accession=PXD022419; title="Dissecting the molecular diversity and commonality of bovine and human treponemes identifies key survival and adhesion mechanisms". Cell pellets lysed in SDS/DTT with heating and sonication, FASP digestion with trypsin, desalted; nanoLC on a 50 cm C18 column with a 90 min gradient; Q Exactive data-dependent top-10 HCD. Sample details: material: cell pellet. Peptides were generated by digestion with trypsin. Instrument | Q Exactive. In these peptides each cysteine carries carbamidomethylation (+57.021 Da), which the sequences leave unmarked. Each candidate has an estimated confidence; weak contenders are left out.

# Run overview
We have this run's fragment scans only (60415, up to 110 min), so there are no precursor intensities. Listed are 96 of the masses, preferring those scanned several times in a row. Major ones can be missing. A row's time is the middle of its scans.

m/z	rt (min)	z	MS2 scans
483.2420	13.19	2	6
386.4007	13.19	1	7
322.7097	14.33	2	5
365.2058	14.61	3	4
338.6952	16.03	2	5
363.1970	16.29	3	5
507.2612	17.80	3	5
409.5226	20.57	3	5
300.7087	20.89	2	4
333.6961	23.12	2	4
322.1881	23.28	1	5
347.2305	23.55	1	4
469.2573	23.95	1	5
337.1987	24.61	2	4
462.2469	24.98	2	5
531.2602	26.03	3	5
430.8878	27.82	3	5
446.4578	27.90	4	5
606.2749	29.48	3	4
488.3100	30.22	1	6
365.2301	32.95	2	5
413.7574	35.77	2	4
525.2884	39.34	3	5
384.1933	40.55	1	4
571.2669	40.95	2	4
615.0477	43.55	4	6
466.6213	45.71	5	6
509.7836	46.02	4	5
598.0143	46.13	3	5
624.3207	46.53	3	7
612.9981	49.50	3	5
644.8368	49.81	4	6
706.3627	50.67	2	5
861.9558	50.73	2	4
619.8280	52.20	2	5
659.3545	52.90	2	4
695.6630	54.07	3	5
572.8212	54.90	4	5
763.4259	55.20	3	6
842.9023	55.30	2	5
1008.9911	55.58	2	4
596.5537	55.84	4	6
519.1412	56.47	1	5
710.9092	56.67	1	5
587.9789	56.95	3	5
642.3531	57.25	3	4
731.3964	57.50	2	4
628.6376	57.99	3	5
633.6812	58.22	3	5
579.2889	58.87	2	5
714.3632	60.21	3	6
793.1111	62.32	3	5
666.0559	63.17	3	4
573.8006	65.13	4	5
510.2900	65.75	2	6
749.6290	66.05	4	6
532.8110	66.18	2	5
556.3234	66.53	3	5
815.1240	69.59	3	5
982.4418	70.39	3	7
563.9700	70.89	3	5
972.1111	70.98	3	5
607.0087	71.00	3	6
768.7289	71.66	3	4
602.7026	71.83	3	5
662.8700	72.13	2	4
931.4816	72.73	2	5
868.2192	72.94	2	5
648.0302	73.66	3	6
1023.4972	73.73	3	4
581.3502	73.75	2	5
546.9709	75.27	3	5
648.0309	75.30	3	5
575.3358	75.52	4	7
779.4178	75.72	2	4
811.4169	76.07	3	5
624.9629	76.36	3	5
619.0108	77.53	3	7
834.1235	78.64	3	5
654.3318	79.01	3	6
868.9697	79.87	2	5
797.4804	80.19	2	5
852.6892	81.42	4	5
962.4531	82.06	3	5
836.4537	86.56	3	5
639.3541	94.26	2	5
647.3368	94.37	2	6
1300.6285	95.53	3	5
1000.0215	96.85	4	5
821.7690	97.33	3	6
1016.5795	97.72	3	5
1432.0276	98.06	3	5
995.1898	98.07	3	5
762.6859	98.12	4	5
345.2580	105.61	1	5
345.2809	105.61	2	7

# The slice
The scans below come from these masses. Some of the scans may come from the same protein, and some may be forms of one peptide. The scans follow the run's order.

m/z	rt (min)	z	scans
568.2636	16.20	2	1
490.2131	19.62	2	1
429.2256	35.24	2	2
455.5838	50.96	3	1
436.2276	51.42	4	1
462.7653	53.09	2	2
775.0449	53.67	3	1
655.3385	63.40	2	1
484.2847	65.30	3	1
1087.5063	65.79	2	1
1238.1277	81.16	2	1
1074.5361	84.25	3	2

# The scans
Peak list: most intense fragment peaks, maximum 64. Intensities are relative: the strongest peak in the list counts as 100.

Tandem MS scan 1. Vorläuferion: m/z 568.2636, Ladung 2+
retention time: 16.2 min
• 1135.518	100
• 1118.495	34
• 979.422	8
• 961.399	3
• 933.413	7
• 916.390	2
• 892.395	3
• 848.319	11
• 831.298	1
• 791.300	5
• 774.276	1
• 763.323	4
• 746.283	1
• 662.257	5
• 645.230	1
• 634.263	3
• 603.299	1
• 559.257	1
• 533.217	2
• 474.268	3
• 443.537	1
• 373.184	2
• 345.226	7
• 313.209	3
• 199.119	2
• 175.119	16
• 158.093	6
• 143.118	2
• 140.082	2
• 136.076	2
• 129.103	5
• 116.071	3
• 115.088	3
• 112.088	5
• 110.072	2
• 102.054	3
Labelled peaks:
m/z 102.054: imm E
m/z 112.088: imm R-NH3
m/z 158.093: y1-NH3
m/z 175.119: y1
m/z 345.226: y3
m/z 373.184: b3
m/z 474.268: y4
m/z 533.217: b4
m/z 559.257: p-H2O 2+
m/z 603.299: y5
m/z 634.263: a5
m/z 645.230: b5-NH3
m/z 662.257: b5
m/z 774.276: b6-NH3
m/z 791.300: b6
m/z 831.298: b7-NH3
m/z 848.319: b7
m/z 892.395: y7
m/z 933.413: a8
m/z 961.399: b8
m/z 979.422: y8
m/z 1135.518: p
Candidate: RSECEEGLR [99%]

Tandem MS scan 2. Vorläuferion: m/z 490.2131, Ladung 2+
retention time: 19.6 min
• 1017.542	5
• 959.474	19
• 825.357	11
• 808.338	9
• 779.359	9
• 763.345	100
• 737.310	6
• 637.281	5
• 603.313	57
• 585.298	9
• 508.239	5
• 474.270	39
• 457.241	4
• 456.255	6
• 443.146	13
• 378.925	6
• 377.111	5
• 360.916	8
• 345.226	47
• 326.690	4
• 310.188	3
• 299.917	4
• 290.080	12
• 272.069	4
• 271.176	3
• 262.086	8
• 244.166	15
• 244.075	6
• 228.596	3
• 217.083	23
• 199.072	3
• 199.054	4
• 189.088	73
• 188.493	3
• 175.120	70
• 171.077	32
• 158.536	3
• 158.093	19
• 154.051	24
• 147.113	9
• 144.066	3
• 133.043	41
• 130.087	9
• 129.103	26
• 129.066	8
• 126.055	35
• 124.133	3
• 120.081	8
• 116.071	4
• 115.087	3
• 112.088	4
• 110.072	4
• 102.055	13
Against scan 1, this peptide measures about 156.10 Da lighter. Recurring here: that scan's y1, y3, y4 and y5. Shifted by that mass: that scan's b3 to 217.083 (b2 here), b4 to 377.111 (b3 here).
Labelled peaks:
m/z 102.055: imm E
m/z 112.088: imm R-NH3
m/z 133.043: imm C(cam)
m/z 158.093: y1-NH3
m/z 175.120: y1
m/z 189.088: a2
m/z 199.072: b2-H2O
m/z 217.083: b2
m/z 262.086: internal EC-CO
m/z 271.176: y2-NH3
m/z 272.069: internal EC-H2O
m/z 290.080: internal EC
m/z 345.226: y3
m/z 377.111: b3
m/z 456.255: y4-H2O
m/z 457.241: y4-NH3
m/z 474.270: y4
m/z 585.298: y5-H2O
m/z 603.313: y5
m/z 763.345: y6
Candidate: SECEEGLR [99%]

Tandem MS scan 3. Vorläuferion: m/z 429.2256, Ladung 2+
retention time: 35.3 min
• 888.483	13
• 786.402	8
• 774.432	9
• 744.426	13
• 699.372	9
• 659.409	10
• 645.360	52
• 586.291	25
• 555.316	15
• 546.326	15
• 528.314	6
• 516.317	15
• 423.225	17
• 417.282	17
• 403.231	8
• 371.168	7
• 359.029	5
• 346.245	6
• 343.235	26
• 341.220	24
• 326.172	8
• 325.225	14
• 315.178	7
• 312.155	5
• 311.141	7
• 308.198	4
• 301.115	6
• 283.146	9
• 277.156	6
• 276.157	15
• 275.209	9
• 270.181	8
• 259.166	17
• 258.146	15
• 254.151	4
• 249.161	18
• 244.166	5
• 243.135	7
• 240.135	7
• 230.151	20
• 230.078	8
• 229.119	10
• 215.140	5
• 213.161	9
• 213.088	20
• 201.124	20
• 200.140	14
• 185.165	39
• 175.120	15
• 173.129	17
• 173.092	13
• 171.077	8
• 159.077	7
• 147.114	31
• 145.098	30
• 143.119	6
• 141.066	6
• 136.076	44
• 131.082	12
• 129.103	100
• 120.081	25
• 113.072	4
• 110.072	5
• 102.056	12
Labelled peaks:
m/z 102.056: imm E
m/z 120.081: imm F
m/z 129.103: y1-H2O
m/z 131.082: a2
m/z 136.076: imm Y
m/z 141.066: b2-H2O
m/z 147.114: y1
m/z 159.077: b2
m/z 244.166: a3
m/z 254.151: b3-H2O
m/z 258.146: y2-H2O
m/z 276.157: y2
m/z 423.225: y3
m/z 586.291: y4
m/z 699.372: y5
m/z 786.402: y6
Candidate: ASIYFEK [99%]
Likely also present: TKLPDVTANDLEAAKK, charge 4, m/z 429.24; its peaks: b2 230.151, y2 275.209, b3 343.235, y3 346.245, y4 417.282, y5 546.326, b5 555.316, y6 659.409, y8 888.483

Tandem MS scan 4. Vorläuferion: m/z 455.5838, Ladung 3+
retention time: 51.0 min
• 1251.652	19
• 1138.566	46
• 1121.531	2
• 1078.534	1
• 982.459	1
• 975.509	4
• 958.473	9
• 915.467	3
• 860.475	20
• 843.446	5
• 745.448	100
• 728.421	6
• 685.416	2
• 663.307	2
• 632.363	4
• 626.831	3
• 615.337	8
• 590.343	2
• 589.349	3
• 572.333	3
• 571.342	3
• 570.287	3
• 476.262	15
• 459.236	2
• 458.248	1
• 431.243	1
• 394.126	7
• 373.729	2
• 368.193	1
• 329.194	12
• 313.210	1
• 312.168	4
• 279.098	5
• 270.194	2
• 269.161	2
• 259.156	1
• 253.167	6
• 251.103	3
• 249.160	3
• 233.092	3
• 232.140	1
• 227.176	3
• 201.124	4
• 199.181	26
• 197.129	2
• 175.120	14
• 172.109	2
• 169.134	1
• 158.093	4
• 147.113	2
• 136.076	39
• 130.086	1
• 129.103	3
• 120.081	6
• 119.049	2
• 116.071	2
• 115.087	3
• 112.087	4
Labelled peaks:
m/z 112.087: imm R-NH3
m/z 120.081: imm F
m/z 136.076: imm Y
m/z 158.093: y1-NH3
m/z 175.120: y1
m/z 199.181: a2
m/z 227.176: b2
m/z 232.140: y2
m/z 251.103: internal YD-CO
m/z 270.194: internal IR
m/z 279.098: internal YD
m/z 312.168: y3-NH3
m/z 329.194: y3
m/z 394.126: internal YDD
m/z 458.248: y4-H2O
m/z 459.236: y4-NH3
m/z 476.262: y4
m/z 615.337: y5-NH3
m/z 632.363: y5
m/z 728.421: y6-NH3
m/z 745.448: y6
m/z 843.446: y7-NH3
m/z 860.475: y7
m/z 958.473: y8-NH3
m/z 975.509: y8
m/z 1121.531: y9-NH3
m/z 1138.566: y9
m/z 1251.652: y10
Candidate: IIYDDIRFPGR [99%]

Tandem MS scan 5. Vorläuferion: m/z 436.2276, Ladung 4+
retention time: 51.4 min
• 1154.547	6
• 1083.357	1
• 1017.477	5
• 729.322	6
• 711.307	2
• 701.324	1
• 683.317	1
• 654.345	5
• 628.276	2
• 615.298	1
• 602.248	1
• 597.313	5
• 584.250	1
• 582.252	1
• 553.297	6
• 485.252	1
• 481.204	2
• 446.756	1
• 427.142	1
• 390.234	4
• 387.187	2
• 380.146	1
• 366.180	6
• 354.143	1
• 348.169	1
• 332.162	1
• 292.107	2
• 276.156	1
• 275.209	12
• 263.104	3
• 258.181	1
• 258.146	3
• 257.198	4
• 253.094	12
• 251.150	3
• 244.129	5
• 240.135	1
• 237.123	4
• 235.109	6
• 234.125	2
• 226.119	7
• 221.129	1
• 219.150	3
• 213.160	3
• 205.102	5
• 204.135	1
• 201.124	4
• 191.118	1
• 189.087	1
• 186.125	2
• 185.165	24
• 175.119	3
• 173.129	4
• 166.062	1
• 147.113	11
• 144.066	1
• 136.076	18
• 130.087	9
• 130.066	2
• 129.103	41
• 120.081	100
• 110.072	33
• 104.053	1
Labelled peaks:
m/z 110.072: imm H
m/z 120.081: imm F
m/z 129.103: y1-H2O
m/z 130.087: y1-NH3
m/z 136.076: imm Y
m/z 147.113: y1
m/z 185.165: a2
m/z 213.160: b2
m/z 235.109: internal FD-CO
m/z 244.129: internal DK
m/z 251.150: internal IH
m/z 253.094: internal HD
m/z 257.198: y2-H2O
m/z 258.181: y2-NH3
m/z 263.104: internal FD
m/z 275.209: y2
m/z 354.143: internal HDT
m/z 366.180: internal DIH
m/z 380.146: internal TYD
m/z 390.234: y3
m/z 481.204: internal DIHD
m/z 553.297: y4
m/z 654.345: y5
m/z 683.317: y11-NH3 2+
m/z 1154.547: y9
Candidate: LVFDIHDTFTYDKK [99%]

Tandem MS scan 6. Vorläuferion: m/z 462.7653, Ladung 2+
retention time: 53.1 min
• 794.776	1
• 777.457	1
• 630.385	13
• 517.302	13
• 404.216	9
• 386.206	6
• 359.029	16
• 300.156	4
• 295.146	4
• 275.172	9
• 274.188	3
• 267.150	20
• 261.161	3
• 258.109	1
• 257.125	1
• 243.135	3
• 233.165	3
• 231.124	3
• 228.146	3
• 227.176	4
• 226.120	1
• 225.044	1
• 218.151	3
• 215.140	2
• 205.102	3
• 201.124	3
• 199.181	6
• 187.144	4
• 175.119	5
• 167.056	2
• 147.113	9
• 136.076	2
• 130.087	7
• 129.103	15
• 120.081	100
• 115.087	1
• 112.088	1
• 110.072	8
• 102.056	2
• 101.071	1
Labelled peaks:
m/z 102.056: imm E
m/z 120.081: imm F
m/z 129.103: y1-H2O
m/z 130.087: y1-NH3
m/z 147.113: y1
m/z 199.181: internal IL-CO
m/z 201.124: y2-NH3
m/z 215.140: internal LE-CO
m/z 218.151: y2
m/z 227.176: internal IL
m/z 233.165: internal FI-CO
m/z 243.135: internal LE
m/z 258.109: internal EGA
m/z 261.161: internal FI
m/z 267.150: a2
m/z 275.172: y3
m/z 295.146: b2
m/z 300.156: internal LEG
m/z 386.206: y4-H2O
m/z 404.216: y4
m/z 517.302: y5
m/z 630.385: y6
m/z 777.457: y7
Candidate: FFILEGAK [99%]

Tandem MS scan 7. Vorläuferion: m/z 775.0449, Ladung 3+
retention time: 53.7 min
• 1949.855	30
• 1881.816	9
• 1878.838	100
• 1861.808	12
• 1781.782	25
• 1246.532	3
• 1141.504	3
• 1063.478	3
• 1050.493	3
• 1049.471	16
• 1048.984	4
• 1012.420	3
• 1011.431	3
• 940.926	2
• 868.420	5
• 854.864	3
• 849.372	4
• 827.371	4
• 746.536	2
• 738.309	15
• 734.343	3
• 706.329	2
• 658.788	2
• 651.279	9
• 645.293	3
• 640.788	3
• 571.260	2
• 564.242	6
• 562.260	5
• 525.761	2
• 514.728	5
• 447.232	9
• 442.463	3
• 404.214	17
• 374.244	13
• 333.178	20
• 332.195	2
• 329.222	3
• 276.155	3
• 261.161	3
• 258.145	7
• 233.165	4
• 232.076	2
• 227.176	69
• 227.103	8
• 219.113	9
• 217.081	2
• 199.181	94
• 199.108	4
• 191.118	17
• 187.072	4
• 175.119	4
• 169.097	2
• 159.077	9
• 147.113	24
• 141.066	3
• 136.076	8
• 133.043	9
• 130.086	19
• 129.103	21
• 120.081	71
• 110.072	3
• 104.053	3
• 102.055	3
Labelled peaks:
m/z 102.055: imm E
m/z 120.081: imm F
m/z 129.103: y1-H2O
m/z 130.086: y1-NH3
m/z 133.043: imm C(cam)
m/z 147.113: y1
m/z 159.077: internal GE-CO
m/z 169.097: internal AP
m/z 187.072: internal GE
m/z 191.118: internal FA-CO
m/z 199.108: internal PE-CO
m/z 199.181: a2
m/z 219.113: internal FA
m/z 227.103: internal PE
m/z 227.176: b2
m/z 232.076: internal CA
m/z 233.165: internal LF-CO
m/z 258.145: y2-H2O
m/z 261.161: internal LF
m/z 276.155: y2
m/z 332.195: internal LFA
m/z 333.178: y3
m/z 374.244: b3
m/z 404.214: y4
m/z 564.242: y5
m/z 651.279: y6
m/z 738.309: y7
m/z 1011.431: y9
m/z 1781.782: y15
m/z 1861.808: y16-NH3
m/z 1878.838: y16
Candidate: LLFAPEQDRIECLSSCAGEK [99%]

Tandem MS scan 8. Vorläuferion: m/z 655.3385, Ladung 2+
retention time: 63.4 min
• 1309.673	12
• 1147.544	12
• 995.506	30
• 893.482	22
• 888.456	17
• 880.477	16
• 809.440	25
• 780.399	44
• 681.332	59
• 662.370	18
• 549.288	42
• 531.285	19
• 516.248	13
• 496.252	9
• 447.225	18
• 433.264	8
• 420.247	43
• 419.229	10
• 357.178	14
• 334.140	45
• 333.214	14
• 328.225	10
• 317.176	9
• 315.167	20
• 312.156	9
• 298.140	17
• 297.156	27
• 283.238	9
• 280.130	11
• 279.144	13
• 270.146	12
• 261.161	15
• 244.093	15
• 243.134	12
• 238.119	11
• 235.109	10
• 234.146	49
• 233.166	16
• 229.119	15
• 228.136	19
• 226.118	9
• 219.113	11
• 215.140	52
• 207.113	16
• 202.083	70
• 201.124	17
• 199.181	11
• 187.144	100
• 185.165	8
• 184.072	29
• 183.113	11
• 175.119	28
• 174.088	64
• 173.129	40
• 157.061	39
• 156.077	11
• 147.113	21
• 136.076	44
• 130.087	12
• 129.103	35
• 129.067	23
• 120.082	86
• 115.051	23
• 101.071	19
Labelled peaks:
m/z 120.082: imm F
m/z 129.103: y1-H2O
m/z 130.087: y1-NH3
m/z 147.113: y1
m/z 174.088: a2
m/z 184.072: b2-H2O
m/z 202.083: b2
m/z 234.146: y2
m/z 297.156: b3-H2O
m/z 298.140: b3-NH3
m/z 315.167: b3
m/z 333.214: y3
m/z 334.140: internal DAF
m/z 420.247: y4
m/z 447.225: internal IDAF
m/z 549.288: y5
m/z 662.370: y6
m/z 809.440: y7
m/z 880.477: y8
m/z 995.506: y9
m/z 1309.673: p
Candidate: NSIDAFIESVSK [99%]
Likely also present: TIIIDGALNSAIVGQSAYR, charge 3, m/z 654.70; its peaks: y1 175.119, b2 215.140, b3 328.225, y4 496.252, y6 681.332, y7 780.399, y8 893.482

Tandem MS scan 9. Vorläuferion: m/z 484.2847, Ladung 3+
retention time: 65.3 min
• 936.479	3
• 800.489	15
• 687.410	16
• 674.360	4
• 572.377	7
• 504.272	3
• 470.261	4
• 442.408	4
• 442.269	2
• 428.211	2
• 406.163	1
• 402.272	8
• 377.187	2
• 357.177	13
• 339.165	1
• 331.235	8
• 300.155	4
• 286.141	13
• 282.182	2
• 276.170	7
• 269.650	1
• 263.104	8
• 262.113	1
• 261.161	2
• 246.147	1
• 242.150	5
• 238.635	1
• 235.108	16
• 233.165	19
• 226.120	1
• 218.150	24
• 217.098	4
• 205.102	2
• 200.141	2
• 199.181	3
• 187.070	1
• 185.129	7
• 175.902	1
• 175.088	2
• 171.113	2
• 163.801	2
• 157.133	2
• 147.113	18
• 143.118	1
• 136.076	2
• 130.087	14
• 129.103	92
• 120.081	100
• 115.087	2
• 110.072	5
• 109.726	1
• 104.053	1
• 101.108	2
Labelled peaks:
m/z 101.108: imm K
m/z 120.081: imm F
m/z 129.103: y1-H2O
m/z 130.087: y1-NH3
m/z 143.118: internal GI-CO
m/z 147.113: y1
m/z 157.133: internal IA-CO
m/z 171.113: internal GI
m/z 185.129: internal IA
m/z 200.141: y2-H2O
m/z 218.150: y2
m/z 233.165: a2
m/z 235.108: internal FD-CO
m/z 242.150: internal GIA
m/z 261.161: b2
m/z 263.104: internal FD
m/z 276.170: internal FK
m/z 286.141: internal IDG
m/z 331.235: y3
m/z 357.177: internal DGIA
m/z 402.272: y4
m/z 572.377: y6
m/z 687.410: y7
m/z 800.489: y8
m/z 936.479: b8
Candidate: LFDFKIDGIALAK [99%]

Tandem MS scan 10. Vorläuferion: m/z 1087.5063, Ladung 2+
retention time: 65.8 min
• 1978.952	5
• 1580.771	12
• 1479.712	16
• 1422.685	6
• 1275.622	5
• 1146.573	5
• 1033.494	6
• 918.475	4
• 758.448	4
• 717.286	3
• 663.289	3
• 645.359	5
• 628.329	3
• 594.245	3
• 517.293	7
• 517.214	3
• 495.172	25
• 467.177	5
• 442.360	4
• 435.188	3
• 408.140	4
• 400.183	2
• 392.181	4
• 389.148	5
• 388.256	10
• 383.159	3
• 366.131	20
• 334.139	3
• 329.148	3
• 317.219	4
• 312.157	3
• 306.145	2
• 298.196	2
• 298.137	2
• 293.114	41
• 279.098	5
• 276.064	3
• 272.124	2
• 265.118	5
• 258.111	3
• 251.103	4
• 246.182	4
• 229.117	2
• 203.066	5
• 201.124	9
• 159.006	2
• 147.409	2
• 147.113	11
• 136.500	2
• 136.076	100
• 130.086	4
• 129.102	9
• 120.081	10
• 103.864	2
Labelled peaks:
m/z 120.081: imm F
m/z 129.102: y1-H2O
m/z 130.086: y1-NH3
m/z 136.076: imm Y
m/z 147.113: y1
m/z 201.124: internal VT
m/z 203.066: b2
m/z 229.117: internal EV
m/z 246.182: y2
m/z 251.103: internal DY-CO
m/z 265.118: internal YE-CO
m/z 272.124: internal EAA
m/z 276.064: internal DC
m/z 279.098: internal DY
m/z 293.114: internal YE
m/z 306.145: internal TGF
m/z 317.219: y3
m/z 329.148: internal QEA
m/z 334.139: internal GFE
m/z 366.131: b3
m/z 388.256: y4
m/z 389.148: internal LDC
m/z 392.181: internal YEV
m/z 400.183: internal QEAA
m/z 408.140: internal DYE
m/z 435.188: internal TGFE
m/z 467.177: a4
m/z 495.172: b4
m/z 517.293: y5
m/z 594.245: b5
m/z 628.329: y6-NH3
m/z 645.359: y6
m/z 758.448: y7
m/z 918.475: y8
m/z 1033.494: y9
m/z 1146.573: y10
m/z 1275.622: y11
m/z 1422.685: y12
m/z 1479.712: y13
m/z 1580.771: y14
Candidate: SDYEVTGFELDCLQEAAVK [99%]

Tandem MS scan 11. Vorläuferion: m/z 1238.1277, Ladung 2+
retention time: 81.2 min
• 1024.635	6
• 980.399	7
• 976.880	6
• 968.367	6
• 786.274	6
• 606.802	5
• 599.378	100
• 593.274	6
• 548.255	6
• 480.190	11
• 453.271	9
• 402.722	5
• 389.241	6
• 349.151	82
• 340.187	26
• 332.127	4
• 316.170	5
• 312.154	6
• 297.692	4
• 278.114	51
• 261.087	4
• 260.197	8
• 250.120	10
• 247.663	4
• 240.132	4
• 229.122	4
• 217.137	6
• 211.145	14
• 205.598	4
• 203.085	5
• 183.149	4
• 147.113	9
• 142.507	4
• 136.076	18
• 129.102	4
Labelled peaks:
m/z 129.102: y1-H2O
m/z 136.076: imm Y
m/z 147.113: y1
m/z 183.149: internal PL-CO
m/z 203.085: internal AM
m/z 211.145: internal PL
m/z 250.120: a2
m/z 260.197: y2
m/z 261.087: b2-NH3
m/z 278.114: b2
m/z 316.170: internal AML
m/z 332.127: b3-NH3
m/z 340.187: internal PLE
m/z 349.151: b3
m/z 389.241: y3
m/z 453.271: internal PLEL
m/z 480.190: b4
m/z 593.274: b5
m/z 599.378: y5
Candidate: NYAMLLDTASLEYEYVPLELK [90%]

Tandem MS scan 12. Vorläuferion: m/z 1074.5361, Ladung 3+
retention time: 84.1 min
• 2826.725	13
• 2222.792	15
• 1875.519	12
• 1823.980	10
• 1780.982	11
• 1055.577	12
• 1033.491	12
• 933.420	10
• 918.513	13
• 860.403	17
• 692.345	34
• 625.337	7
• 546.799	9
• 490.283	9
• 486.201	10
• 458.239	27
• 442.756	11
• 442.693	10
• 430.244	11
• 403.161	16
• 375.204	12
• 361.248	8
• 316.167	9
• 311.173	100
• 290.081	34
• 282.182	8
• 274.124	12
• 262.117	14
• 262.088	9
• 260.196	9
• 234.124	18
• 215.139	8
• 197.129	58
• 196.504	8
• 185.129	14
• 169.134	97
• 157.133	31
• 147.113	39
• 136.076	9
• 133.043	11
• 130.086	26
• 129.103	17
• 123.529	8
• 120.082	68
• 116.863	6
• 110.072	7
Labelled peaks:
m/z 110.072: imm H
m/z 120.082: imm F
m/z 129.103: y1-H2O
m/z 130.086: y1-NH3
m/z 133.043: imm C(cam)
m/z 147.113: y1
m/z 157.133: a2
m/z 185.129: b2
m/z 260.196: y2
m/z 282.182: b3
m/z 311.173: internal PVN
m/z 361.248: y3
m/z 375.204: internal NFL
m/z 458.239: internal PVNF
m/z 490.283: y4
m/z 625.337: b6-NH3
m/z 692.345: y6
m/z 918.513: y8
m/z 1055.577: y9
Candidate: ALPVNFLCEITADDFFANQHLISDETIK [90%]

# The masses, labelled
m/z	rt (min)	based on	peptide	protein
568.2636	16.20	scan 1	RSECEEGLR	galK
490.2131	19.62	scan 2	SECEEGLR	galK
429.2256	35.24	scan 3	ASIYFEK	CpXC domain-containing protein (A0A0B7GRJ7)
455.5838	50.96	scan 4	IIYDDIRFPGR	galK
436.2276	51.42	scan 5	LVFDIHDTFTYDKK	galK
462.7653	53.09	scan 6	FFILEGAK	CpXC domain-containing protein (A0A0B7GRJ7)
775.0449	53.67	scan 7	LLFAPEQDRIECLSSCAGEK	CpXC domain-containing protein (A0A0B7GRJ7)
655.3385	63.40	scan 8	NSIDAFIESVSK	galK
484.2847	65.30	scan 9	LFDFKIDGIALAK	galK
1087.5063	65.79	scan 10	SDYEVTGFELDCLQEAAVK	galK
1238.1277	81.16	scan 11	NYAMLLDTASLEYEYVPLELK	galK
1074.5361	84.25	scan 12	ALPVNFLCEITADDFFANQHLISDETIK	galK

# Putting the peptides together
- Scans 1, 2, 4, 5, 8, 9, 10, 11 and 12: 9 peptides of Galactokinase (galK, A0A0B7GUW5, Treponema phagedenis). These scans cover residues 81-105, 161-173, 201-221, 245-253, 258-285, 326-344 and 369-380 of its 404 residues.
- Scans 3, 6 and 7: 3 peptides of CpXC domain-containing protein (FUT82_12245, A0A0B7GRJ7, Treponema phagedenis). These scans cover residues 65-84, 133-140 and 147-153 of its 215 residues.